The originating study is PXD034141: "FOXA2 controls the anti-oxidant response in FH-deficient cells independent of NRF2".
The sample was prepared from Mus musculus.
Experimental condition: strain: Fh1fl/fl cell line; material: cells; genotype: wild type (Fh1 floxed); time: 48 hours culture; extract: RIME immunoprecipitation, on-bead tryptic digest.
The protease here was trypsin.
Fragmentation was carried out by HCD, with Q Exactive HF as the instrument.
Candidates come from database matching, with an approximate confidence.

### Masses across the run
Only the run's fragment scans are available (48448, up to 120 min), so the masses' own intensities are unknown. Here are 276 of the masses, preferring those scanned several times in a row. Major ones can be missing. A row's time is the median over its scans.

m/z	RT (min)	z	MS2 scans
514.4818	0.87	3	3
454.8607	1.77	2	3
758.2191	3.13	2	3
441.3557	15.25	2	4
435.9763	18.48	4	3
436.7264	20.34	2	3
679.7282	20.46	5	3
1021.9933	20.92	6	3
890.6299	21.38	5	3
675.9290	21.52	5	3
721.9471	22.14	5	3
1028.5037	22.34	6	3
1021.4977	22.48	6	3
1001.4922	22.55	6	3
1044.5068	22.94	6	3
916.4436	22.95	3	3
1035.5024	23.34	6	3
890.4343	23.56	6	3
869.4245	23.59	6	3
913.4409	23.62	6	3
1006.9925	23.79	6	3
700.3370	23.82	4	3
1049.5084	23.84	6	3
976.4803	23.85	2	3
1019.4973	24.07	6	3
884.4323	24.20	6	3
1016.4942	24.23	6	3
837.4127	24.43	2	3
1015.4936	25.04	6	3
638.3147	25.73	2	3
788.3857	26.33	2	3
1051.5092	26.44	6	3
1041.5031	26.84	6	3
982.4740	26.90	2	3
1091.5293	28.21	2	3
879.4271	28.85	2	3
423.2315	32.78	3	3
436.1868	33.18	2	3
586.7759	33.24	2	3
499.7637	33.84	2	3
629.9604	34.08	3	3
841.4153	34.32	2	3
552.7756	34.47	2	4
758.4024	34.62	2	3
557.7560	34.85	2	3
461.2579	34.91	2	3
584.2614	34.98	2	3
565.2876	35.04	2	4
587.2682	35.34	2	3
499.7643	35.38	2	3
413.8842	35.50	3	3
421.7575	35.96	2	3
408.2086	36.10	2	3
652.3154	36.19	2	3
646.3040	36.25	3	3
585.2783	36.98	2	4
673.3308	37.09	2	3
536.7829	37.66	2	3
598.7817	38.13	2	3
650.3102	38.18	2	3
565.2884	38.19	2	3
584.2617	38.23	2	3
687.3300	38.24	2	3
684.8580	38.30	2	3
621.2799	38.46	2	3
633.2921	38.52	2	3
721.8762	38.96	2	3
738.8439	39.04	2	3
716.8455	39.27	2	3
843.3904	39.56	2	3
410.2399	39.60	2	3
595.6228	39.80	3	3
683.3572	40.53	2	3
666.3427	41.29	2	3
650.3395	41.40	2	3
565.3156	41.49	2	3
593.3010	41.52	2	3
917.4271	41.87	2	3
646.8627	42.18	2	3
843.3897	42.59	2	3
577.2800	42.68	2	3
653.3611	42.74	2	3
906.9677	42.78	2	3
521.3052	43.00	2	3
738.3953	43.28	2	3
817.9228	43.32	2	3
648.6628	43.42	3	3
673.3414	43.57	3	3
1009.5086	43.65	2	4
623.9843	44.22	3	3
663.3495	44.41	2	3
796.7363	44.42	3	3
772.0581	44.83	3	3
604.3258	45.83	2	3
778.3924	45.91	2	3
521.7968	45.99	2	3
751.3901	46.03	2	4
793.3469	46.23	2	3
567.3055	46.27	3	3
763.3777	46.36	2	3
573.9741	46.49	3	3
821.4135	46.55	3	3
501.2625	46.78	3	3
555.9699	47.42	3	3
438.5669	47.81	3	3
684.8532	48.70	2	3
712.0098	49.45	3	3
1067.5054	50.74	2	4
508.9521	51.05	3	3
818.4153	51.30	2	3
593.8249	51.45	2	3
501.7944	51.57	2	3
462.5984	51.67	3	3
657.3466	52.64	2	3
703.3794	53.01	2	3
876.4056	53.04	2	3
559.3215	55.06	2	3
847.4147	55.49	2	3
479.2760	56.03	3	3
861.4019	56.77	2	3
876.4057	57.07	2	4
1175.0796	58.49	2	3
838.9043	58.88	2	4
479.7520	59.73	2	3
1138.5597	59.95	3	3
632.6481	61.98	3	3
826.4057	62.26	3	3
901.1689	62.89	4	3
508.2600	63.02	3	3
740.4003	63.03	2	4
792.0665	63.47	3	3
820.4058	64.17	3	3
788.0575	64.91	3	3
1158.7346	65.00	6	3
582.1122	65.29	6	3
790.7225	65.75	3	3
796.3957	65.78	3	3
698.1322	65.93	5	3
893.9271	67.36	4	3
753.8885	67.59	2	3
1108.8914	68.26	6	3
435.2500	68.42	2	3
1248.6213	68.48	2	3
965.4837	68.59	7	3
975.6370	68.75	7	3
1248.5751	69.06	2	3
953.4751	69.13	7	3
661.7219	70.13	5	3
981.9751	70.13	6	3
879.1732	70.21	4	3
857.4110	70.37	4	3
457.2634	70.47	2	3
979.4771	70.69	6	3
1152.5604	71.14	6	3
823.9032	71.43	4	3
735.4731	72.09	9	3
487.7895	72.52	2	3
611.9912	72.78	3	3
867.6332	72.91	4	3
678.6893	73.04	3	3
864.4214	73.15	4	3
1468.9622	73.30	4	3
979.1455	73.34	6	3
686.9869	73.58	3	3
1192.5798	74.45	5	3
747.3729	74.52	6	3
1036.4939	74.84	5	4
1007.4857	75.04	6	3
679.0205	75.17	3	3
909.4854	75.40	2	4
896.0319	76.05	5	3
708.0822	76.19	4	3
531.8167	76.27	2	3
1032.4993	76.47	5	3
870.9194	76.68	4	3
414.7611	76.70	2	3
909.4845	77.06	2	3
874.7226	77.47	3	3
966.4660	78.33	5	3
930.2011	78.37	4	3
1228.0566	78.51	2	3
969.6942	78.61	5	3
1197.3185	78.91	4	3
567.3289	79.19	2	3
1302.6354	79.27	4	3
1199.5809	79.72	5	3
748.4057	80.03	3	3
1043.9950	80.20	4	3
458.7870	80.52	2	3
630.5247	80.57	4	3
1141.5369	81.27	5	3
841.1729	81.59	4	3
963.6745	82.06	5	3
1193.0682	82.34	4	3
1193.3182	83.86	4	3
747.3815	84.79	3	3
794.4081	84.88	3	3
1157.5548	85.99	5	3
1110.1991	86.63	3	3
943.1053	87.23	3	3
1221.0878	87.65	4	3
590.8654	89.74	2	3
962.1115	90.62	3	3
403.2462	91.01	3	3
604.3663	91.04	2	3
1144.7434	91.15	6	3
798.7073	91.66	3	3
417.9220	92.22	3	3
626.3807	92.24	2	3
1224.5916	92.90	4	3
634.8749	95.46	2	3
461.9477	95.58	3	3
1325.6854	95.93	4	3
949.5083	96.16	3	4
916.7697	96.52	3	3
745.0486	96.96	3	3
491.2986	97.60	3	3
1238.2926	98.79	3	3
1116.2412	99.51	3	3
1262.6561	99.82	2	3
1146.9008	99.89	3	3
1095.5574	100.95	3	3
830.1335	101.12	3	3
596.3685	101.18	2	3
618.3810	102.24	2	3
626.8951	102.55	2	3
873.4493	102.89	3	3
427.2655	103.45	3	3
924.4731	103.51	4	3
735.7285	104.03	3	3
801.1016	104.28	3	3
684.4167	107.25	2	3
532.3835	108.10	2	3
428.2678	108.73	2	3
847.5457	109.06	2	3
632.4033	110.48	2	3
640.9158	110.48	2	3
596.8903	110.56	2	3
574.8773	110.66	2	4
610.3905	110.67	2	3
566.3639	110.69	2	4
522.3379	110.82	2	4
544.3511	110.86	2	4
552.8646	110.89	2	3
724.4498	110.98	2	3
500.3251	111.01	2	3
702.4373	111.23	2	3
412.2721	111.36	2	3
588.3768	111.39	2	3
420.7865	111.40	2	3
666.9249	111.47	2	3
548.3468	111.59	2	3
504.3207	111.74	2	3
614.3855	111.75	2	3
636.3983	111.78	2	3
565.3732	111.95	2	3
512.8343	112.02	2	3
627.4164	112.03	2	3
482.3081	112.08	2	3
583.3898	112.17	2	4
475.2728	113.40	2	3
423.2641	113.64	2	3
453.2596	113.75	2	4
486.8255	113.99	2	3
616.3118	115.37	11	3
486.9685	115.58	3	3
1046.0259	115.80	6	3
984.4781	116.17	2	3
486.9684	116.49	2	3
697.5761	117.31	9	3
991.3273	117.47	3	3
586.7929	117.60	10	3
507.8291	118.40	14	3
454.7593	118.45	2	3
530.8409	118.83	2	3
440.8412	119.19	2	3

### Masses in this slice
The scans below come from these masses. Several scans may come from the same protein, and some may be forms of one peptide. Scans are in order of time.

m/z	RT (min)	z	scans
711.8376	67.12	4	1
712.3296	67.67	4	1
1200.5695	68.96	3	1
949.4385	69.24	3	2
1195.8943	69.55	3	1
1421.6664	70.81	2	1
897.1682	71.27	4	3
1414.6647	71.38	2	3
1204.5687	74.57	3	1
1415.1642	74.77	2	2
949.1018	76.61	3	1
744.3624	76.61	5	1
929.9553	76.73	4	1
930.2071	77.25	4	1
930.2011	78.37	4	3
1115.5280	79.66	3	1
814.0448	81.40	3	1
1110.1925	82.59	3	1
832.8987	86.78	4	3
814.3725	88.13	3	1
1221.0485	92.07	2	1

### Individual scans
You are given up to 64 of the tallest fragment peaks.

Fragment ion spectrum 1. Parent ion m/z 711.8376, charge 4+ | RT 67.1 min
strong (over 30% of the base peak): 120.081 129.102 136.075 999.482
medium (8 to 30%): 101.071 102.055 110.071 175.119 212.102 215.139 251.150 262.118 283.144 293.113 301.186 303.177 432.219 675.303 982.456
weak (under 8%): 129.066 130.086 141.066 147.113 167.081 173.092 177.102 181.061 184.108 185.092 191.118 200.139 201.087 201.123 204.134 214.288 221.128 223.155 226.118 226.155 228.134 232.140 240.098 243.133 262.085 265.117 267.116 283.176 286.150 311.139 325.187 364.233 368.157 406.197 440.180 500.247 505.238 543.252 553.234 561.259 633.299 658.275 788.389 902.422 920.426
Candidates, best first: {"FNKDQQSAFYEILNM(ox)PNLNEEQR": "99%"}
Assignments: {"101.07": "immonium Q", "102.06": "immonium E", "120.08": "immonium F", "136.08": "immonium Y", "175.12": "y1", "184.11": "int(PN-CO)", "200.14": "int(LN-CO)", "212.10": "int(PN)", "215.14": "int(EI-CO)", "228.13": "int(LN)", "243.13": "int(EI)", "262.09": "int(NM(ox))", "262.12": "b2", "265.12": "int(YE-CO)", "283.14": "int(FY-CO)", "286.15": "y2-NH3", "293.11": "int(YE)", "303.18": "y2", "311.14": "int(FY)", "325.19": "int(PNL)", "406.20": "int(YEI)", "432.22": "y3", "440.18": "int(FYE)", "500.25": "y8^2", "505.24": "b4", "543.25": "y4-H2O", "561.26": "y4", "633.30": "b5", "658.28": "y5-NH3", "675.30": "y5", "788.39": "y6", "902.42": "y7", "982.46": "y8-NH3", "999.48": "y8"}

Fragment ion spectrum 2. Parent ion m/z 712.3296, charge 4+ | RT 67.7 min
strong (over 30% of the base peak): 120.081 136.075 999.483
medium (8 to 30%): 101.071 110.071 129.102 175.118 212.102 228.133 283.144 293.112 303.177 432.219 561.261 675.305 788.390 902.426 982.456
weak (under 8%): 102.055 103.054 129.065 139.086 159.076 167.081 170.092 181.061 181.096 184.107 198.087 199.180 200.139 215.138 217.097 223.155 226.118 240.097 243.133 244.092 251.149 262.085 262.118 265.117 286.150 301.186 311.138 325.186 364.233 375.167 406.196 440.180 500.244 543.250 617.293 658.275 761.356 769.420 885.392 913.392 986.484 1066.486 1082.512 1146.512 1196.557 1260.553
Candidates, best first: {"FNKDQQSAFYEILN(deam)M(ox)PNLNEEQR picked at isotope +1": "85%", "other": "15%"}
Assignments: {"101.07": "immonium Q", "102.06": "immonium E", "120.08": "immonium F", "136.08": "immonium Y", "159.08": "int(SA)", "175.12": "y1", "184.11": "int(PN-CO)", "200.14": "int(NL-CO)", "212.10": "int(PN)", "215.14": "int(EI-CO)", "228.13": "int(NL)", "243.13": "int(EI)", "244.09": "int(DQ)", "262.12": "b2", "265.12": "int(YE-CO)", "283.14": "int(FY-CO)", "286.15": "y2-NH3", "293.11": "int(YE)", "303.18": "y2", "311.14": "int(FY)", "325.19": "int(PNL)", "406.20": "int(YEI)", "432.22": "y3", "440.18": "int(FYE)", "500.24": "y8^2", "543.25": "y4-H2O", "561.26": "y4", "658.28": "y5-NH3", "675.31": "y5", "761.36": "b6", "788.39": "y6", "902.43": "y7", "982.46": "y8-NH3", "999.48": "y8", "1066.49": "b9", "1082.51": "y9-CH4SO", "1146.51": "y9"}

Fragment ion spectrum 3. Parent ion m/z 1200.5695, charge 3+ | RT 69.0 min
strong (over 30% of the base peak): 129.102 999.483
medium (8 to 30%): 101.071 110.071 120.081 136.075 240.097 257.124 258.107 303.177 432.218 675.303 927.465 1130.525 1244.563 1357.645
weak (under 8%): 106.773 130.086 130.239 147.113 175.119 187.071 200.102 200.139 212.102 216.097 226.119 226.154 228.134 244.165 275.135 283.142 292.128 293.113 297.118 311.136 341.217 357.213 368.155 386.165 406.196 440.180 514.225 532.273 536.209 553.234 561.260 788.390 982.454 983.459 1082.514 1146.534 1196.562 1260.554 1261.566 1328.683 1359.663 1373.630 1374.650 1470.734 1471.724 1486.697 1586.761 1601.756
Compared with scan 1, this peptide measures about 755.37 Da heavier. Shared peaks include that scan's y1, y2, y3, y4, y5, y6 and y8.
Candidates, best first: {"ADAQQNKFNKDQQSAFYEILNM(ox)PNLNEEQR": "99%"}
Assignments: {"101.07": "immonium Q", "120.08": "immonium F", "136.08": "immonium Y", "175.12": "y1", "187.07": "b2", "200.10": "int(AQ)", "200.14": "int(LN-CO)", "212.10": "int(PN)", "216.10": "int(QS)", "228.13": "int(LN)", "240.10": "b3-H2O", "257.12": "int(QQ)", "258.11": "b3", "283.14": "int(FY-CO)", "293.11": "int(YE)", "303.18": "y2", "311.14": "int(FY)", "341.22": "int(ILN)", "368.16": "b4-H2O", "386.17": "b4", "406.20": "int(YEI)", "432.22": "y3", "440.18": "int(FYE)", "514.23": "b5", "561.26": "y4", "675.30": "y5", "788.39": "y6", "982.45": "y8-NH3", "983.46": "y8-NH3 13C", "999.48": "y8", "1082.51": "y9-CH4SO", "1146.53": "y9", "1196.56": "y10-CH4SO", "1260.55": "y10", "1261.57": "y10 13C", "1373.63": "y11", "1486.70": "y24^2"}

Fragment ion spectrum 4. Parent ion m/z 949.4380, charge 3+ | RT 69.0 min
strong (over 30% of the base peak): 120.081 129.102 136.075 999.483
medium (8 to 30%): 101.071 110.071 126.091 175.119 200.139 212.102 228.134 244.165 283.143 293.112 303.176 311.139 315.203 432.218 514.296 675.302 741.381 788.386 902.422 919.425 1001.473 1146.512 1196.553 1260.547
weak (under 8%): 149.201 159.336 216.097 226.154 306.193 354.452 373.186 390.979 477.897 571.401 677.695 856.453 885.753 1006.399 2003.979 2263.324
Candidates, best first: {"FNKDQQSAFYEILN(deam)M(ox)PNLNEEQR picked at isotope +1": "40%", "FN(deam)KDQQSAFYEILNM(ox)PNLNEEQR picked at isotope +1": "35%", "FN(deam)KDQQ(deam)SAFYEILNM(ox)PNLNEEQR": "5%", "other": "20%"}
Assignments, taking the likeliest candidate: {"101.07": "immonium Q", "120.08": "immonium F", "136.08": "immonium Y", "175.12": "y1", "200.14": "int(NL-CO)", "212.10": "int(PN)", "216.10": "int(QS)", "228.13": "int(NL)", "283.14": "int(FY-CO)", "293.11": "int(YE)", "303.18": "y2", "311.14": "int(FY)", "373.19": "b3-NH3", "432.22": "y3", "675.30": "y5", "788.39": "y6", "902.42": "y7", "919.43": "b8", "999.48": "y8", "1146.51": "y9"}

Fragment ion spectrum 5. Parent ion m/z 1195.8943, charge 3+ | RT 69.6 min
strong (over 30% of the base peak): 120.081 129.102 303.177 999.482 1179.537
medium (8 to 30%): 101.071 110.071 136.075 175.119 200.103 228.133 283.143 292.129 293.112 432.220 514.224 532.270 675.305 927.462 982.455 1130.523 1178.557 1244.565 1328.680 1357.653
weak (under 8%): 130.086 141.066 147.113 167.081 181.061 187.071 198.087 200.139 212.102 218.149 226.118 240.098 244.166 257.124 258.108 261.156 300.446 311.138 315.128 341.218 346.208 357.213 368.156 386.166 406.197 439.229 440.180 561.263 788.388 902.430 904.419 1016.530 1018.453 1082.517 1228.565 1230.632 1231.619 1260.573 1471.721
Candidates, best first: {"ADAQQN(deam)KFNKDQQSAFYEILNMPNLNEEQR picked at isotope +1": "55%", "ADAQQN(deam)KFNKDQQ(deam)SAFYEILNMPNLNEEQR": "10%", "ADAQQN(deam)KFNKDQ(deam)QSAFYEILNMPNLNEEQR": "10%", "other": "25%"}
Assignments, taking the likeliest candidate: {"101.07": "immonium Q", "120.08": "immonium F", "136.08": "immonium Y", "175.12": "y1", "187.07": "b2", "200.10": "int(AQ)", "200.14": "int(LN-CO)", "212.10": "int(PN)", "228.13": "int(LN)", "240.10": "b3-H2O", "257.12": "int(QQ)", "258.11": "b3", "283.14": "int(FY-CO)", "293.11": "int(YE)", "303.18": "y2", "311.14": "int(FY)", "315.13": "int(DAQ)", "341.22": "int(ILN)", "368.16": "b4-H2O", "386.17": "b4", "406.20": "int(YEI)", "432.22": "y3", "439.23": "int(PNLN)", "440.18": "int(FYE)", "514.22": "b5", "561.26": "y4", "675.31": "y5", "788.39": "y6", "902.43": "y7", "904.42": "b8", "982.46": "y8-NH3", "999.48": "y8", "1018.45": "b9", "1130.52": "y9", "1244.57": "y10", "1357.65": "y11"}

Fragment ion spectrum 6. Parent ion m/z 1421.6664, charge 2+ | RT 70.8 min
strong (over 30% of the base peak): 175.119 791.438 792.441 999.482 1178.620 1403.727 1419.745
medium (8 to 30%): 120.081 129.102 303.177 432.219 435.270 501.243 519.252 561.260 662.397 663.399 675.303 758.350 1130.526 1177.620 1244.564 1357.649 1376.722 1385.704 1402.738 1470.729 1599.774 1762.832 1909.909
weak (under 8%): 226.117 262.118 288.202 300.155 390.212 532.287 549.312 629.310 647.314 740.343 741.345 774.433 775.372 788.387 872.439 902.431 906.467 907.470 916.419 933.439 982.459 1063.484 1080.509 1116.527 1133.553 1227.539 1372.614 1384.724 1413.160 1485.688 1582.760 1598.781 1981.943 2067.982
Candidates, best first: no confident match

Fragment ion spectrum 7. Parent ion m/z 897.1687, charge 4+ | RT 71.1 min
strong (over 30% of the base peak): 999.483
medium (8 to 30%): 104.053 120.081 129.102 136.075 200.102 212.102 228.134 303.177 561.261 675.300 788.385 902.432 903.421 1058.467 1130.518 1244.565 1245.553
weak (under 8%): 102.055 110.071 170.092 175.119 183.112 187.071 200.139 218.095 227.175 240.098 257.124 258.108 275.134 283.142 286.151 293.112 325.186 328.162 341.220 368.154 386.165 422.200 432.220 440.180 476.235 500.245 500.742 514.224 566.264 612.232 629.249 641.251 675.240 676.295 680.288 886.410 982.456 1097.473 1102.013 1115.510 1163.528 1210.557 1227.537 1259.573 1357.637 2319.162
Candidates, best first: {"ADAQQN(deam)KFN(deam)KDQQSAFYEILNMPNLNEEQR": "45%", "ADAQQN(deam)KFNKDQQ(deam)SAFYEILNMPNLNEEQR": "25%", "ADAQQN(deam)KFNKDQ(deam)QSAFYEILNMPNLNEEQR": "20%", "other": "10%"}
Assignments, taking the likeliest candidate: {"102.06": "immonium E", "104.05": "immonium M", "120.08": "immonium F", "136.08": "immonium Y", "175.12": "y1", "187.07": "b2", "200.10": "int(AQ)", "200.14": "int(LN-CO)", "212.10": "int(PN)", "227.18": "int(IL)", "228.13": "int(LN)", "240.10": "b3-H2O", "257.12": "int(QQ)", "258.11": "b3", "286.15": "y2-NH3", "293.11": "int(YE)", "303.18": "y2", "325.19": "int(PNL)", "328.16": "int(AQQ)", "341.22": "int(ILN)", "368.15": "b4-H2O", "386.17": "b4", "432.22": "y3", "440.18": "int(FYE)", "500.25": "y8^2", "514.22": "b5", "561.26": "y4", "629.25": "b6", "675.30": "y5", "788.39": "y6", "886.41": "b8-H2O", "902.43": "y7", "982.46": "y8-NH3", "999.48": "y8", "1058.47": "b18^2", "1130.52": "y9", "1227.54": "y10-NH3", "1244.57": "y10", "1357.64": "y11"}

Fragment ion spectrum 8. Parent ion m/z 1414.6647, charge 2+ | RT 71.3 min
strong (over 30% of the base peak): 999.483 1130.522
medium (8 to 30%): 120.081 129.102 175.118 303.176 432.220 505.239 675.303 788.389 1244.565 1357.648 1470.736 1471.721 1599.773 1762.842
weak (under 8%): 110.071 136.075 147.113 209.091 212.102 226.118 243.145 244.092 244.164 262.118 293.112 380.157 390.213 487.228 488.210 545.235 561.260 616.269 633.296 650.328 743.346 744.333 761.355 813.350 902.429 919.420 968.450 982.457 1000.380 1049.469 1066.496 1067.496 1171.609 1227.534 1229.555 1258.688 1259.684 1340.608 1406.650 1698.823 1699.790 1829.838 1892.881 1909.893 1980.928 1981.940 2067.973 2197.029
Against scan 1, the neutral mass is about 16.01 Da lighter. Shared peaks include scan 1's y1, y2, y3, y4, y5, y6, y7 and y8.
Candidates, best first: {"FNKDQQSAFYEILNMPNLNEEQR": "99%"}
Assignments: {"120.08": "immonium F", "136.08": "immonium Y", "175.12": "y1", "212.10": "int(PN)", "243.15": "int(NK)", "244.09": "int(DQ)", "262.12": "b2", "293.11": "int(YE)", "303.18": "y2", "390.21": "b3", "432.22": "y3", "487.23": "b4-H2O", "488.21": "b4-NH3", "505.24": "b4", "561.26": "y4", "616.27": "b5-NH3", "633.30": "b5", "675.30": "y5", "743.35": "b6-H2O", "744.33": "b6-NH3", "761.36": "b6", "788.39": "y6", "902.43": "y7", "919.42": "b8", "982.46": "y8-NH3", "999.48": "y8", "1049.47": "b9-NH3", "1066.50": "b9", "1067.50": "b9 13C", "1130.52": "y9", "1227.53": "y10-NH3", "1229.56": "b10", "1244.57": "y10", "1357.65": "y11", "1470.74": "y12", "1599.77": "y13", "1762.84": "y14", "1829.84": "b15", "1892.88": "y15-NH3", "1909.89": "y15", "1980.93": "y16", "1981.94": "y16 13C", "2067.97": "y17"}

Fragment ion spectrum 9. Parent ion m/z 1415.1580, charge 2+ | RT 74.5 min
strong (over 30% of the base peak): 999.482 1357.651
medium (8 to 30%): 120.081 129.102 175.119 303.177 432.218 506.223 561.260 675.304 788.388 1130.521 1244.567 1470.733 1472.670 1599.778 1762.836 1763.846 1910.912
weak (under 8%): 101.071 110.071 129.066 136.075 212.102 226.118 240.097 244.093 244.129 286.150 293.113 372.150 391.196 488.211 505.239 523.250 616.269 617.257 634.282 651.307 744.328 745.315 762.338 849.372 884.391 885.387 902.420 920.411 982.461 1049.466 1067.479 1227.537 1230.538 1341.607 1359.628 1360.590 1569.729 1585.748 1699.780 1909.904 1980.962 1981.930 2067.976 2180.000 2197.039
Relative to scan 8, this peptide measures about 0.99 Da heavier. The peaks in common include that scan's y9, y10, y11, y12, y13, y14, y15 and y17. Moved by the same mass: scan 8's b3 to 391.20, b4 to 506.22, b5 to 634.28, b6 to 762.34, b8 to 920.41.
Candidates, best first: {"FN(deam)KDQQSAFYEILNMPNLNEEQR": "95%"}
Assignments: {"101.07": "immonium Q", "120.08": "immonium F", "136.08": "immonium Y", "175.12": "y1", "212.10": "int(PN)", "244.09": "int(DQ)", "244.13": "int(N(deam)K)", "286.15": "y2-NH3", "293.11": "int(YE)", "303.18": "y2", "372.15": "int(DQQ)", "391.20": "b3", "432.22": "y3", "488.21": "b4-H2O", "506.22": "b4", "561.26": "y4", "616.27": "b5-H2O", "617.26": "b5-NH3", "634.28": "b5", "675.30": "y5", "744.33": "b6-H2O", "745.32": "b6-NH3", "762.34": "b6", "788.39": "y6", "849.37": "b7", "920.41": "b8", "982.46": "y8-NH3", "999.48": "y8", "1049.47": "b9-H2O", "1067.48": "b9", "1130.52": "y9", "1227.54": "y10-NH3", "1230.54": "b10", "1244.57": "y10", "1357.65": "y11", "1470.73": "y12", "1472.67": "b12", "1585.75": "b13", "1599.78": "y13", "1699.78": "b14", "1762.84": "y14", "1763.85": "y14 13C", "1909.90": "y15", "1910.91": "y15 13C", "2067.98": "y17"}

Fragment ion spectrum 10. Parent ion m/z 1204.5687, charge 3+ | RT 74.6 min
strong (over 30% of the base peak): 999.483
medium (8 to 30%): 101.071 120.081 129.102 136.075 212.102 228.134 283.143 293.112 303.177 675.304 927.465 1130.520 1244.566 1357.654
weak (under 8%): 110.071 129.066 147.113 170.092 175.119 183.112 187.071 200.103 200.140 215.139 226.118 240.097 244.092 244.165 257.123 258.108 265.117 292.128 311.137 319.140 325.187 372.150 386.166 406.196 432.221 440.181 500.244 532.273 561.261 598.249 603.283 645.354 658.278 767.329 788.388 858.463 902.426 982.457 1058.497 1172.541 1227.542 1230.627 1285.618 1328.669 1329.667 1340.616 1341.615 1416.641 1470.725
Against scan 3, this peptide measures about 12.00 Da heavier. Recurring here: scan 3's b4, y1, y2, y3, y4, y5, y6 and y8.
Candidates, best first: {"ADAQQNK(fo)FNKDQQSAFYEILNMPNLNEEQR": "80%", "ADAQQNKFNK(fo)DQQSAFYEILNMPNLNEEQR": "5%"}
Assignments, taking the likeliest candidate: {"101.07": "immonium Q", "120.08": "immonium F", "136.08": "immonium Y", "175.12": "y1", "187.07": "b2", "200.10": "int(AQ)", "200.14": "int(LN-CO)", "212.10": "int(PN)", "228.13": "int(LN)", "240.10": "b3-H2O", "244.09": "int(DQ)", "257.12": "int(QQ)", "258.11": "b3", "265.12": "int(YE-CO)", "283.14": "int(FY-CO)", "293.11": "int(YE)", "303.18": "y2", "311.14": "int(FY)", "325.19": "int(PNL)", "372.15": "int(DQQ)", "386.17": "b4", "406.20": "int(YEI)", "432.22": "y3", "440.18": "int(FYE)", "500.24": "y8^2", "561.26": "y4", "658.28": "y5-NH3", "675.30": "y5", "767.33": "b7-NH3", "788.39": "y6", "902.43": "y7", "982.46": "y8-NH3", "999.48": "y8", "1130.52": "y9", "1227.54": "y10-NH3", "1244.57": "y10", "1340.62": "y11-NH3", "1341.62": "y11-NH3 13C", "1357.65": "y11", "1416.64": "b12", "1470.73": "y12"}

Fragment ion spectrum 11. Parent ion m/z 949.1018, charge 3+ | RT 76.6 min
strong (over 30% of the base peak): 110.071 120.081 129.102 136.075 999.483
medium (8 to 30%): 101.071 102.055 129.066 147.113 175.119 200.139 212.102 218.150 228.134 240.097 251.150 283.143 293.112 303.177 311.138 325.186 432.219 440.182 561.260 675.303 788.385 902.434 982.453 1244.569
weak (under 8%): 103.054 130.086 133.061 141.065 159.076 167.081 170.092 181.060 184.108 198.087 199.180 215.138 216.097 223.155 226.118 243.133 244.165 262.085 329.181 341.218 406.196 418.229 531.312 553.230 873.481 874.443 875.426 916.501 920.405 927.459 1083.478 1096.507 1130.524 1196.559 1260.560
Relative to scan 1, this peptide measures about 0.96 Da heavier. Recurring here: that scan's y1, y2, y3, y4, y5, y6, y7 and y8.
Candidates, best first: {"FN(deam)KDQQSAFYEILNM(ox)PNLNEEQR": "55%", "FNKDQQ(deam)SAFYEILNM(ox)PNLNEEQR": "15%", "FNKDQ(deam)QSAFYEILNM(ox)PNLNEEQR": "15%", "other": "15%"}
Assignments, taking the likeliest candidate: {"101.07": "immonium Q", "102.06": "immonium E", "120.08": "immonium F", "136.08": "immonium Y", "175.12": "y1", "303.18": "y2", "325.19": "int(PNL)", "341.22": "int(ILN)", "406.20": "int(YEI)", "432.22": "y3", "440.18": "int(FYE)", "561.26": "y4", "675.30": "y5", "788.39": "y6", "902.43": "y7", "920.41": "b8", "982.45": "y8-NH3", "999.48": "y8", "1196.56": "y10-CH4SO", "1260.56": "y10"}

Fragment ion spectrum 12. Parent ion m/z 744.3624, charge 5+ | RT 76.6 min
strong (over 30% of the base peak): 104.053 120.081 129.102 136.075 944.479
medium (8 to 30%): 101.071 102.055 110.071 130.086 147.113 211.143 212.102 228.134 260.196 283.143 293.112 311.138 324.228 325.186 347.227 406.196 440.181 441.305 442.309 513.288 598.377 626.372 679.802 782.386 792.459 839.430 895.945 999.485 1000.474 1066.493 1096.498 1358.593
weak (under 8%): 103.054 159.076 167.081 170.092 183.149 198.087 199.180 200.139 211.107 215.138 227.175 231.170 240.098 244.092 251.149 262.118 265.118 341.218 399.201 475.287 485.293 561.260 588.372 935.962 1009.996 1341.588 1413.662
Candidates, best first: {"FNKDQQSAFYEILN(deam)MPNLNEEQRN(deam)GFIQSLK": "40%", "FNKDQQSAFYEILNMPNLNEEQRN(deam)GFIQSLK picked at isotope +1": "40%", "other": "20%"}
Assignments, taking the likeliest candidate: {"101.07": "immonium Q", "102.06": "immonium E", "104.05": "immonium M", "120.08": "immonium F", "129.10": "y1-H2O", "130.09": "y1-NH3", "136.08": "immonium Y", "147.11": "y1", "159.08": "int(SA)", "199.18": "int(IL-CO)", "200.14": "int(NL-CO)", "212.10": "int(PN)", "227.18": "int(IL)", "228.13": "int(NL)", "244.09": "int(DQ)", "260.20": "y2", "262.12": "b2", "265.12": "int(YE-CO)", "283.14": "int(FY-CO)", "293.11": "int(YE)", "311.14": "int(FY)", "325.19": "int(PNL)", "347.23": "y3", "406.20": "int(YEI)", "440.18": "int(FYE)", "475.29": "y4", "588.37": "y5", "679.80": "b11^2", "782.39": "y13^2", "792.46": "y7", "895.95": "y15^2", "935.96": "y16-NH3^2", "944.48": "y16^2", "1010.00": "y17^2", "1066.49": "b9", "1341.59": "b11-NH3", "1358.59": "b11"}

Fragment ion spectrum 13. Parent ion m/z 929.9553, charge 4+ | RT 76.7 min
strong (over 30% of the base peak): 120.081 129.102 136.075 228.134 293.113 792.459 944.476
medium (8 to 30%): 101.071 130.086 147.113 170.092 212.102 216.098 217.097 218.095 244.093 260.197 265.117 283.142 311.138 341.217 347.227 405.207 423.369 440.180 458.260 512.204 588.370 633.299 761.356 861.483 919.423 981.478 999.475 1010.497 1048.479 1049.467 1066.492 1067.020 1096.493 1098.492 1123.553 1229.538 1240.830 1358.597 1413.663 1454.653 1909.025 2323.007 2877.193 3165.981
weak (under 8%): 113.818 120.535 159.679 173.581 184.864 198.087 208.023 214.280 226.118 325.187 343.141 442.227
Against scan 8, this peptide measures about 888.48 Da heavier. Shared peaks include that scan's b5, b6, b8 and b9.
Candidates, best first: {"FNKDQQSAFYEILNMPNLNEEQRN(deam)GFIQSLK": "75%", "FNKDQQSAFYEILNMPN(deam)LNEEQRNGFIQSLK": "5%", "other": "20%"}
Assignments, taking the likeliest candidate: {"101.07": "immonium Q", "120.08": "immonium F", "129.10": "y1-H2O", "130.09": "y1-NH3", "136.08": "immonium Y", "147.11": "y1", "198.09": "int(QS-H2O)", "212.10": "int(PN)", "216.10": "int(QS)", "228.13": "int(LN)", "244.09": "int(DQ)", "260.20": "y2", "265.12": "int(YE-CO)", "283.14": "int(FY-CO)", "293.11": "int(YE)", "311.14": "int(FY)", "325.19": "int(PNL)", "341.22": "int(ILN)", "343.14": "int(NMP)", "347.23": "y3", "440.18": "int(FYE)", "458.26": "y4-NH3", "588.37": "y5", "633.30": "b5", "761.36": "b6", "792.46": "y7", "919.42": "b8", "944.48": "y16^2", "1048.48": "b9-H2O", "1049.47": "b9-NH3", "1066.49": "b9", "1067.02": "y18^2", "1123.55": "y19^2", "1358.60": "b11", "1454.65": "b12-NH3"}

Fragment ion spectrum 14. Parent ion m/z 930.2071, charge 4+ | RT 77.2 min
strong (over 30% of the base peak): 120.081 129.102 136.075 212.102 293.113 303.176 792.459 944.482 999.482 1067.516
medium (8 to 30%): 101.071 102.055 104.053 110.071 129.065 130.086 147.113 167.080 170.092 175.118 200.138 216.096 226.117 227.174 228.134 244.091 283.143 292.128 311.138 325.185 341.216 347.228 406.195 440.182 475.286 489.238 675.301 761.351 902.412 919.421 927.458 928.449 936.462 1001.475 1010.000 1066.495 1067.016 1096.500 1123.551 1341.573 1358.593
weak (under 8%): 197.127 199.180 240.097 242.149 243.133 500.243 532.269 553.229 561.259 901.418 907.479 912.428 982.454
Candidates, best first: {"FNKDQQSAFYEILNMPNLNEEQRN(deam)GFIQSLK picked at isotope +1": "85%", "other": "15%"}
Assignments: {"101.07": "immonium Q", "102.06": "immonium E", "104.05": "immonium M", "120.08": "immonium F", "129.10": "y1-H2O", "130.09": "y1-NH3", "136.08": "immonium Y", "147.11": "y1", "199.18": "int(IL-CO)", "200.14": "int(LN-CO)", "212.10": "int(PN)", "216.10": "int(QS)", "227.17": "int(IL)", "228.13": "int(LN)", "242.15": "int(IQ)", "243.13": "int(EI)", "244.09": "int(DQ)", "283.14": "int(FY-CO)", "293.11": "int(YE)", "311.14": "int(FY)", "325.19": "int(PNL)", "341.22": "int(ILN)", "347.23": "y3", "406.20": "int(YEI)", "440.18": "int(FYE)", "475.29": "y4", "500.24": "int(KDQQ)", "761.35": "b6", "792.46": "y7", "901.42": "b8-H2O", "902.41": "b8-NH3", "907.48": "y8", "919.42": "b8", "944.48": "y16^2", "1001.48": "y17-NH3^2", "1010.00": "y17^2", "1066.50": "b9", "1067.02": "y18^2", "1067.52": "y18^2 13C", "1123.55": "y19^2", "1341.57": "b11-NH3", "1358.59": "b11"}

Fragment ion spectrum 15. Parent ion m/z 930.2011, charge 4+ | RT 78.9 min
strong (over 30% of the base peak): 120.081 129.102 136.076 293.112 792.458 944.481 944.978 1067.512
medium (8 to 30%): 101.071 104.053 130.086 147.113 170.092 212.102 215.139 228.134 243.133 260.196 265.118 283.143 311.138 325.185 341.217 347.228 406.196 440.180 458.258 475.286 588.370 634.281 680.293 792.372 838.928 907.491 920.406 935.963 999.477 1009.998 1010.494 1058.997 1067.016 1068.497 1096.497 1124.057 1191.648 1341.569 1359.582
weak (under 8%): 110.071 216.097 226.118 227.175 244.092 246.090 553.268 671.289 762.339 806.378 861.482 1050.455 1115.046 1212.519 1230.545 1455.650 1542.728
Against scan 9, this peptide measures about 888.47 Da heavier. The peaks in common include that scan's b5, b6, b8 and b10. Moved by the same mass: that scan's y2 to 1191.65 (y10 here).
Candidates, best first: {"FN(deam)KDQQSAFYEILNMPNLNEEQRN(deam)GFIQSLK": "70%", "FNKDQ(deam)QSAFYEILNMPNLNEEQRN(deam)GFIQSLK": "20%"}
Assignments, taking the likeliest candidate: {"101.07": "immonium Q", "104.05": "immonium M", "120.08": "immonium F", "129.10": "y1-H2O", "130.09": "y1-NH3", "136.08": "immonium Y", "147.11": "y1", "212.10": "int(PN)", "215.14": "int(EI-CO)", "216.10": "int(QS)", "227.18": "int(IL)", "228.13": "int(LN)", "243.13": "int(EI)", "244.09": "int(DQ)", "246.09": "int(NM)", "260.20": "y2", "265.12": "int(YE-CO)", "283.14": "int(FY-CO)", "293.11": "int(YE)", "311.14": "int(FY)", "325.19": "int(PNL)", "341.22": "int(ILN)", "347.23": "y3", "406.20": "int(YEI)", "440.18": "int(FYE)", "458.26": "y4-NH3", "475.29": "y4", "553.27": "int(FYEI)", "588.37": "y5", "634.28": "b5", "671.29": "b11-H2O^2", "680.29": "b11^2", "762.34": "b6", "792.46": "y7", "838.93": "y14^2", "907.49": "y8", "920.41": "b8", "935.96": "y16-NH3^2", "944.48": "y16^2", "944.98": "y16^2 13C", "1010.00": "y17^2", "1010.49": "y17^2 13C", "1050.46": "b9-NH3", "1067.02": "y18^2", "1067.51": "y18^2 13C", "1115.05": "y19-NH3^2", "1191.65": "y10", "1212.52": "b10-H2O", "1230.55": "b10", "1341.57": "b11-H2O", "1359.58": "b11", "1455.65": "b12-NH3"}

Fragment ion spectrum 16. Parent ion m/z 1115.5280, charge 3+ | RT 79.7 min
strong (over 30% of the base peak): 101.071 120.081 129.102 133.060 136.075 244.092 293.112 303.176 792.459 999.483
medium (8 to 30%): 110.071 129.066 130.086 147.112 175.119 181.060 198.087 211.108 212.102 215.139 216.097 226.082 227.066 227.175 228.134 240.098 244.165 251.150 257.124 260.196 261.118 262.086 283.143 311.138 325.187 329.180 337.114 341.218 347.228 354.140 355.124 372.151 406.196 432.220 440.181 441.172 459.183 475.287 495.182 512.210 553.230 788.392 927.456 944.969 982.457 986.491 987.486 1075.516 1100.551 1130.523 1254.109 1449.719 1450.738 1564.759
Candidates, best first: {"DQQSAFYEILNM(ox)PNLN(deam)EEQRN(deam)GFIQSLK": "75%", "DQQSAFYEILNM(ox)PNLNEEQ(deam)RN(deam)GFIQSLK": "10%", "other": "15%"}
Assignments, taking the likeliest candidate: {"101.07": "immonium Q", "120.08": "immonium F", "129.10": "y1-H2O", "130.09": "y1-NH3", "136.08": "immonium Y", "147.11": "y1", "212.10": "int(PN)", "216.10": "a2", "226.08": "b2-H2O", "227.07": "b2-NH3", "227.18": "int(IL)", "228.13": "int(LN)", "244.09": "b2", "257.12": "int(QQ)", "260.20": "y2", "262.09": "int(NM(ox))", "283.14": "int(FY-CO)", "293.11": "int(YE)", "311.14": "int(FY)", "325.19": "int(PNL)", "329.18": "int(IQS)", "341.22": "int(ILN)", "347.23": "y3", "354.14": "b3-H2O", "355.12": "b3-NH3", "372.15": "b3", "406.20": "int(YEI)", "440.18": "int(FYE)", "441.17": "b4-H2O", "459.18": "b4", "475.29": "y4", "512.21": "b5-H2O", "792.46": "y7", "944.97": "y16^2", "1075.52": "y18^2", "1449.72": "y12", "1564.76": "y13"}

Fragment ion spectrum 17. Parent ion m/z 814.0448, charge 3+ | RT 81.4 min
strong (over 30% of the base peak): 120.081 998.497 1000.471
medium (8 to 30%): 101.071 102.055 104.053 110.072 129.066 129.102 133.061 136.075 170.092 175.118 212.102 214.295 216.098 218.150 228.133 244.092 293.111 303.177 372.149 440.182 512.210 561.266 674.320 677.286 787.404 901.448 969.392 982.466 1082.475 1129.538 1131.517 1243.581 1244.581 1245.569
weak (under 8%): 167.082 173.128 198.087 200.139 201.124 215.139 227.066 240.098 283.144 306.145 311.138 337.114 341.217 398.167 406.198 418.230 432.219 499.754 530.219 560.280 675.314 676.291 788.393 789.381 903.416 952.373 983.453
Compared with scan 9, the neutral mass is about 389.19 Da lighter. Shared peaks include scan 9's y1, y2, y3 and y4.
Candidates, best first: {"DQQSAFYEILNMPNLN(deam)EEQR": "65%", "DQQSAFYEILNMPN(deam)LNEEQR": "30%"}
Assignments, taking the likeliest candidate: {"101.07": "immonium Q", "102.06": "immonium E", "104.05": "immonium M", "120.08": "immonium F", "136.08": "immonium Y", "175.12": "y1", "200.14": "int(LN-CO)", "212.10": "int(PN)", "216.10": "a2", "227.07": "b2-NH3", "228.13": "int(LN)", "244.09": "b2", "283.14": "int(FY-CO)", "293.11": "int(YE)", "303.18": "y2", "306.15": "int(SAF)", "311.14": "int(FY)", "341.22": "int(ILN)", "372.15": "b3", "406.20": "int(YEI)", "432.22": "y3", "440.18": "int(FYE)", "512.21": "b5-H2O", "530.22": "b5", "561.27": "y4", "676.29": "y5", "677.29": "b6", "789.38": "y6", "903.42": "y7", "952.37": "b8-NH3", "969.39": "b8", "982.47": "y8-H2O", "983.45": "y8-NH3", "1000.47": "y8", "1082.48": "b9", "1131.52": "y9"}

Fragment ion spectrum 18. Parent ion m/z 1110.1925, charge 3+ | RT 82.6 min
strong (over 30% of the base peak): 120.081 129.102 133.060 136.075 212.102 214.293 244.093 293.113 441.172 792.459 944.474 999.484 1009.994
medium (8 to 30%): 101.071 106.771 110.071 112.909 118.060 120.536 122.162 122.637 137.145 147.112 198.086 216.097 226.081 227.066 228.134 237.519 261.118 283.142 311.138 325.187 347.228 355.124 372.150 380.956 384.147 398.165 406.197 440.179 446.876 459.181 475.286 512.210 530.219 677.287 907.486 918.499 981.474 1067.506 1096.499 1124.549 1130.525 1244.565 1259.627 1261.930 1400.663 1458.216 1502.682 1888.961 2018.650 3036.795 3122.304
Candidates, best first: {"DQQSAFYEILN(deam)MPNLNEEQRN(deam)GFIQSLK": "85%", "other": "15%"}
Assignments: {"101.07": "immonium Q", "120.08": "immonium F", "129.10": "y1-H2O", "136.08": "immonium Y", "147.11": "y1", "212.10": "int(PN)", "216.10": "a2", "226.08": "b2-H2O", "227.07": "b2-NH3", "228.13": "int(NL)", "244.09": "b2", "283.14": "int(FY-CO)", "293.11": "int(YE)", "311.14": "int(FY)", "325.19": "int(PNL)", "347.23": "y3", "355.12": "b3-NH3", "372.15": "b3", "406.20": "int(YEI)", "440.18": "int(FYE)", "441.17": "b4-H2O", "459.18": "b4", "475.29": "y4", "512.21": "b5-H2O", "530.22": "b5", "677.29": "b6", "792.46": "y7", "907.49": "y8", "944.47": "y16^2", "1009.99": "y17^2", "1067.51": "y18^2"}

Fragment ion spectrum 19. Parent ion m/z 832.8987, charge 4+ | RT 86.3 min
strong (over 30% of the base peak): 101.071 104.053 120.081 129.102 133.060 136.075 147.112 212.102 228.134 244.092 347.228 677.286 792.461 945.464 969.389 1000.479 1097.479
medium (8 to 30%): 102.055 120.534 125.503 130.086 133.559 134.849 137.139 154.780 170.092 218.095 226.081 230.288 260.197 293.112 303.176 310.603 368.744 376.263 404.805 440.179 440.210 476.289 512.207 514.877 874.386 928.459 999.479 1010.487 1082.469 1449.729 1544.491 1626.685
Candidates, best first: {"DQQSAFYEILNMPNLN(deam)EEQRN(deam)GFIQSLK": "35%", "DQQSAFYEILNMPN(deam)LNEEQRN(deam)GFIQSLK": "35%", "other": "30%"}
Assignments, taking the likeliest candidate: {"101.07": "immonium Q", "102.06": "immonium E", "104.05": "immonium M", "120.08": "immonium F", "129.10": "y1-H2O", "130.09": "y1-NH3", "136.08": "immonium Y", "147.11": "y1", "212.10": "int(PN)", "226.08": "b2-H2O", "228.13": "int(LN)", "244.09": "b2", "260.20": "y2", "293.11": "int(YE)", "347.23": "y3", "440.18": "int(FYE)", "440.21": "int(PNLN(deam))", "512.21": "b5-H2O", "677.29": "b6", "792.46": "y7", "969.39": "b8", "1010.49": "y17^2", "1082.47": "b9", "1449.73": "y12"}

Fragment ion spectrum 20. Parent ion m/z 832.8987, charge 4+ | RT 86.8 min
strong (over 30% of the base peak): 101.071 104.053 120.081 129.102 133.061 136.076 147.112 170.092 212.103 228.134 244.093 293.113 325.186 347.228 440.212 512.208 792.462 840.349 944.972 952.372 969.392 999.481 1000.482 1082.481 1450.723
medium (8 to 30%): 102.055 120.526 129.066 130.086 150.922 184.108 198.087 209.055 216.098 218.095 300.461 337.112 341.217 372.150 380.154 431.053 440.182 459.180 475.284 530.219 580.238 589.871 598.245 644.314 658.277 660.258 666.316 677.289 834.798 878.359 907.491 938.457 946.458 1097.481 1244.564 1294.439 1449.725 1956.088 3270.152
Candidates, best first: {"DQQSAFYEILNMPN(deam)LNEEQRN(deam)GFIQSLK": "40%", "DQQSAFYEILNMPNLN(deam)EEQRN(deam)GFIQSLK": "40%", "DQQSAFYEILNMPNLNEEQ(deam)RN(deam)GFIQSLK": "10%", "DQQSAFYEILNMPNLNEEQR(cit)N(deam)GFIQSLK": "5%"}
Assignments, taking the likeliest candidate: {"101.07": "immonium Q", "102.06": "immonium E", "104.05": "immonium M", "120.08": "immonium F", "129.10": "y1-H2O", "130.09": "y1-NH3", "136.08": "immonium Y", "147.11": "y1", "216.10": "a2", "228.13": "int(LN)", "244.09": "b2", "293.11": "int(YE)", "341.22": "int(ILN)", "347.23": "y3", "372.15": "b3", "440.18": "int(FYE)", "440.21": "int(PN(deam)LN)", "459.18": "b4", "475.28": "y4", "512.21": "b5-H2O", "530.22": "b5", "660.26": "b6-NH3", "677.29": "b6", "792.46": "y7", "840.35": "b7", "907.49": "y8", "944.97": "y16^2", "952.37": "b8-NH3", "969.39": "b8", "1082.48": "b9", "1449.73": "y12", "1450.72": "y12 13C"}

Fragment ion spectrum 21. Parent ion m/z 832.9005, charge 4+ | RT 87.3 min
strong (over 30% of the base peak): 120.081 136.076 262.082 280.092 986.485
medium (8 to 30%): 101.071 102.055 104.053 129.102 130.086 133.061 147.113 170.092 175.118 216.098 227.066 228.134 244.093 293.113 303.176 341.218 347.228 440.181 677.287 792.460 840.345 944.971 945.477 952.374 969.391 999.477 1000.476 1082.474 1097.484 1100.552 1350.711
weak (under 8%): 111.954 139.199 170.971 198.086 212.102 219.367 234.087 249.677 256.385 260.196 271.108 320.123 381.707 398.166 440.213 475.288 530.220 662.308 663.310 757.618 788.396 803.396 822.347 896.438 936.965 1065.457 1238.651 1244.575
Candidates, best first: {"DQQSAFYEILNMPNLN(deam)EEQRN(deam)GFIQSLK": "40%", "DQQSAFYEILNMPN(deam)LNEEQRN(deam)GFIQSLK": "35%", "DQQSAFYEILNMPNLNEEQ(deam)RN(deam)GFIQSLK": "15%"}
Assignments, taking the likeliest candidate: {"101.07": "immonium Q", "102.06": "immonium E", "104.05": "immonium M", "120.08": "immonium F", "129.10": "y1-H2O", "130.09": "y1-NH3", "136.08": "immonium Y", "147.11": "y1", "212.10": "int(PN)", "216.10": "a2", "227.07": "b2-NH3", "228.13": "int(LN)", "244.09": "b2", "260.20": "y2", "293.11": "int(YE)", "320.12": "int(N(deam)GF)", "341.22": "int(ILN)", "347.23": "y3", "440.18": "int(FYE)", "440.21": "int(PNLN(deam))", "475.29": "y4", "530.22": "b5", "677.29": "b6", "792.46": "y7", "822.35": "b7-H2O", "840.35": "b7", "896.44": "y15^2", "944.97": "y16^2", "945.48": "y16^2 13C", "952.37": "b8-NH3", "969.39": "b8", "986.49": "y25^3", "1065.46": "b9-NH3", "1082.47": "b9"}

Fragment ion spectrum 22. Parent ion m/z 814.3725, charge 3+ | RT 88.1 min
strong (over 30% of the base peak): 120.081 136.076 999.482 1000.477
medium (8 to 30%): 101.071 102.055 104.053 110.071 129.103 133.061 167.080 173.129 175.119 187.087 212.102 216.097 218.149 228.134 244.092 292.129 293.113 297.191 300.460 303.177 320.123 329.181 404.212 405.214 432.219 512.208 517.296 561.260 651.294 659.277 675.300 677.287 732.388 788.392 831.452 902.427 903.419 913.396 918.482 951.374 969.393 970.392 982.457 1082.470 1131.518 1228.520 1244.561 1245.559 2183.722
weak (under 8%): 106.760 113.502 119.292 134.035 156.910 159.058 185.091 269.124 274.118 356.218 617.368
Candidates, best first: {"DQQSAFYEILNMPN(deam)LNEEQR picked at isotope +1": "50%", "DQQSAFYEILN(deam)MPNLNEEQR picked at isotope +1": "40%"}
Assignments, taking the likeliest candidate: {"101.07": "immonium Q", "102.06": "immonium E", "104.05": "immonium M", "120.08": "immonium F", "136.08": "immonium Y", "175.12": "y1", "216.10": "a2", "228.13": "int(LN)", "244.09": "b2", "293.11": "int(YE)", "303.18": "y2", "356.22": "int(EIL)", "432.22": "y3", "512.21": "b5-H2O", "561.26": "y4", "659.28": "b6-H2O", "675.30": "y5", "677.29": "b6", "788.39": "y6", "903.42": "y7", "951.37": "b8-H2O", "969.39": "b8", "970.39": "b8 13C", "982.46": "y8-H2O", "1000.48": "y8", "1082.47": "b9", "1131.52": "y9", "1228.52": "y10-NH3", "1245.56": "y10"}

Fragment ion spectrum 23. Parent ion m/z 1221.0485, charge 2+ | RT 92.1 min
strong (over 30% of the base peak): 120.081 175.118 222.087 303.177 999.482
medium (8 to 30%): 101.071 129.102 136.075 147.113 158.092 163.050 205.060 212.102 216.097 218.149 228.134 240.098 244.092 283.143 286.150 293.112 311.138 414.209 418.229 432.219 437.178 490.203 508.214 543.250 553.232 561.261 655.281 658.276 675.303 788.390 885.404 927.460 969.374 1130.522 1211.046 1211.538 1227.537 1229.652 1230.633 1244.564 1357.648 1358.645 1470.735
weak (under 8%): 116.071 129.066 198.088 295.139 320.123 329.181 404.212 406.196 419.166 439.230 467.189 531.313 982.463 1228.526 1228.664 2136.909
Candidates, best first: {"DQQ(deam)SAFYEILNMPNLNEEQR picked at isotope +1": "80%", "other": "20%"}
Assignments: {"101.07": "immonium Q", "120.08": "immonium F", "136.08": "immonium Y", "158.09": "y1-NH3", "175.12": "y1", "212.10": "int(PN)", "216.10": "a2", "228.13": "int(LN)", "244.09": "b2", "283.14": "int(FY-CO)", "286.15": "y2-NH3", "293.11": "int(YE)", "303.18": "y2", "311.14": "int(FY)", "406.20": "int(YEI)", "414.21": "y3-H2O", "432.22": "y3", "439.23": "int(PNLN)", "543.25": "y4-H2O", "561.26": "y4", "658.28": "y5-NH3", "675.30": "y5", "788.39": "y6", "885.40": "y7-NH3", "982.46": "y8-NH3", "999.48": "y8", "1130.52": "y9", "1211.54": "p-H2O^2", "1227.54": "y10-NH3", "1244.56": "y10", "1357.65": "y11", "1358.65": "y11 13C", "1470.74": "y12"}

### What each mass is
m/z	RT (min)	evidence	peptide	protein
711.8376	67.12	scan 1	FNKDQQSAFYEILNM(ox)PNLNEEQR	spa of Staphylococcus aureus, a contaminant
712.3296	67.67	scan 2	FNKDQQSAFYEILN(deam)M(ox)PNLNEEQR picked at isotope +1	spa of Staphylococcus aureus, a contaminant
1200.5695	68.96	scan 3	ADAQQNKFNKDQQSAFYEILNM(ox)PNLNEEQR	spa of Staphylococcus aureus, a contaminant
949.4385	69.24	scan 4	FNKDQQSAFYEILN(deam)M(ox)PNLNEEQR picked at isotope +1 (only a guess)	spa of Staphylococcus aureus, a contaminant, if the peptide is right
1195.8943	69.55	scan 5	ADAQQN(deam)KFNKDQQSAFYEILNMPNLNEEQR picked at isotope +1 (uncertain)	spa of Staphylococcus aureus, a contaminant, if the peptide is right
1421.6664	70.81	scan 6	unknown	-
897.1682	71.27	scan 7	ADAQQN(deam)KFN(deam)KDQQSAFYEILNMPNLNEEQR (site uncertain)	spa of Staphylococcus aureus, a contaminant
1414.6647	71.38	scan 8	FNKDQQSAFYEILNMPNLNEEQR	spa of Staphylococcus aureus, a contaminant
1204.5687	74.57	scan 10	ADAQQNK(fo)FNKDQQSAFYEILNMPNLNEEQR (site uncertain)	spa of Staphylococcus aureus, a contaminant
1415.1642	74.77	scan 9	FN(deam)KDQQSAFYEILNMPNLNEEQR	spa of Staphylococcus aureus, a contaminant
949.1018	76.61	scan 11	FN(deam)KDQQSAFYEILNM(ox)PNLNEEQR (site uncertain)	spa of Staphylococcus aureus, a contaminant
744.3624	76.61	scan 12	FNKDQQSAFYEILN(deam)MPNLNEEQRN(deam)GFIQSLK (uncertain)	spa of Staphylococcus aureus, a contaminant
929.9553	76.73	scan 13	FNKDQQSAFYEILNMPNLNEEQRN(deam)GFIQSLK (uncertain)	spa of Staphylococcus aureus, a contaminant, if the peptide is right
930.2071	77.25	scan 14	FNKDQQSAFYEILNMPNLNEEQRN(deam)GFIQSLK picked at isotope +1	spa of Staphylococcus aureus, a contaminant
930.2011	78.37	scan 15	FN(deam)KDQQSAFYEILNMPNLNEEQRN(deam)GFIQSLK (site uncertain)	spa of Staphylococcus aureus, a contaminant
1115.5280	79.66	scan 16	DQQSAFYEILNM(ox)PNLN(deam)EEQRN(deam)GFIQSLK (site uncertain)	spa of Staphylococcus aureus, a contaminant
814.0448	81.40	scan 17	DQQSAFYEILNMPNLN(deam)EEQR (site uncertain)	spa of Staphylococcus aureus, a contaminant
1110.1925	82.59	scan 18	DQQSAFYEILN(deam)MPNLNEEQRN(deam)GFIQSLK	spa of Staphylococcus aureus, a contaminant
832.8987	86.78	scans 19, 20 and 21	DQQSAFYEILNMPN(deam)LNEEQRN(deam)GFIQSLK (site uncertain)	spa of Staphylococcus aureus, a contaminant
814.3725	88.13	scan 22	DQQSAFYEILNMPN(deam)LNEEQR picked at isotope +1 (uncertain)	spa of Staphylococcus aureus, a contaminant
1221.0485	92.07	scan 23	DQQ(deam)SAFYEILNMPNLNEEQR picked at isotope +1 (uncertain)	spa of Staphylococcus aureus, a contaminant, if the peptide is right

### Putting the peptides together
- Scans 1, 2, 3, 7, 8, 9, 10, 11, 12, 14, 15, 16, 17, 18, 20, 21 and 22: 5 peptides of Immunoglobulin G-binding protein A (spa, P38507, Staphylococcus aureus), a common contaminant. These scans cover residues 93-130 of its 508 residues. Scans 4, 5, 13, 19 and 23 may belong here too.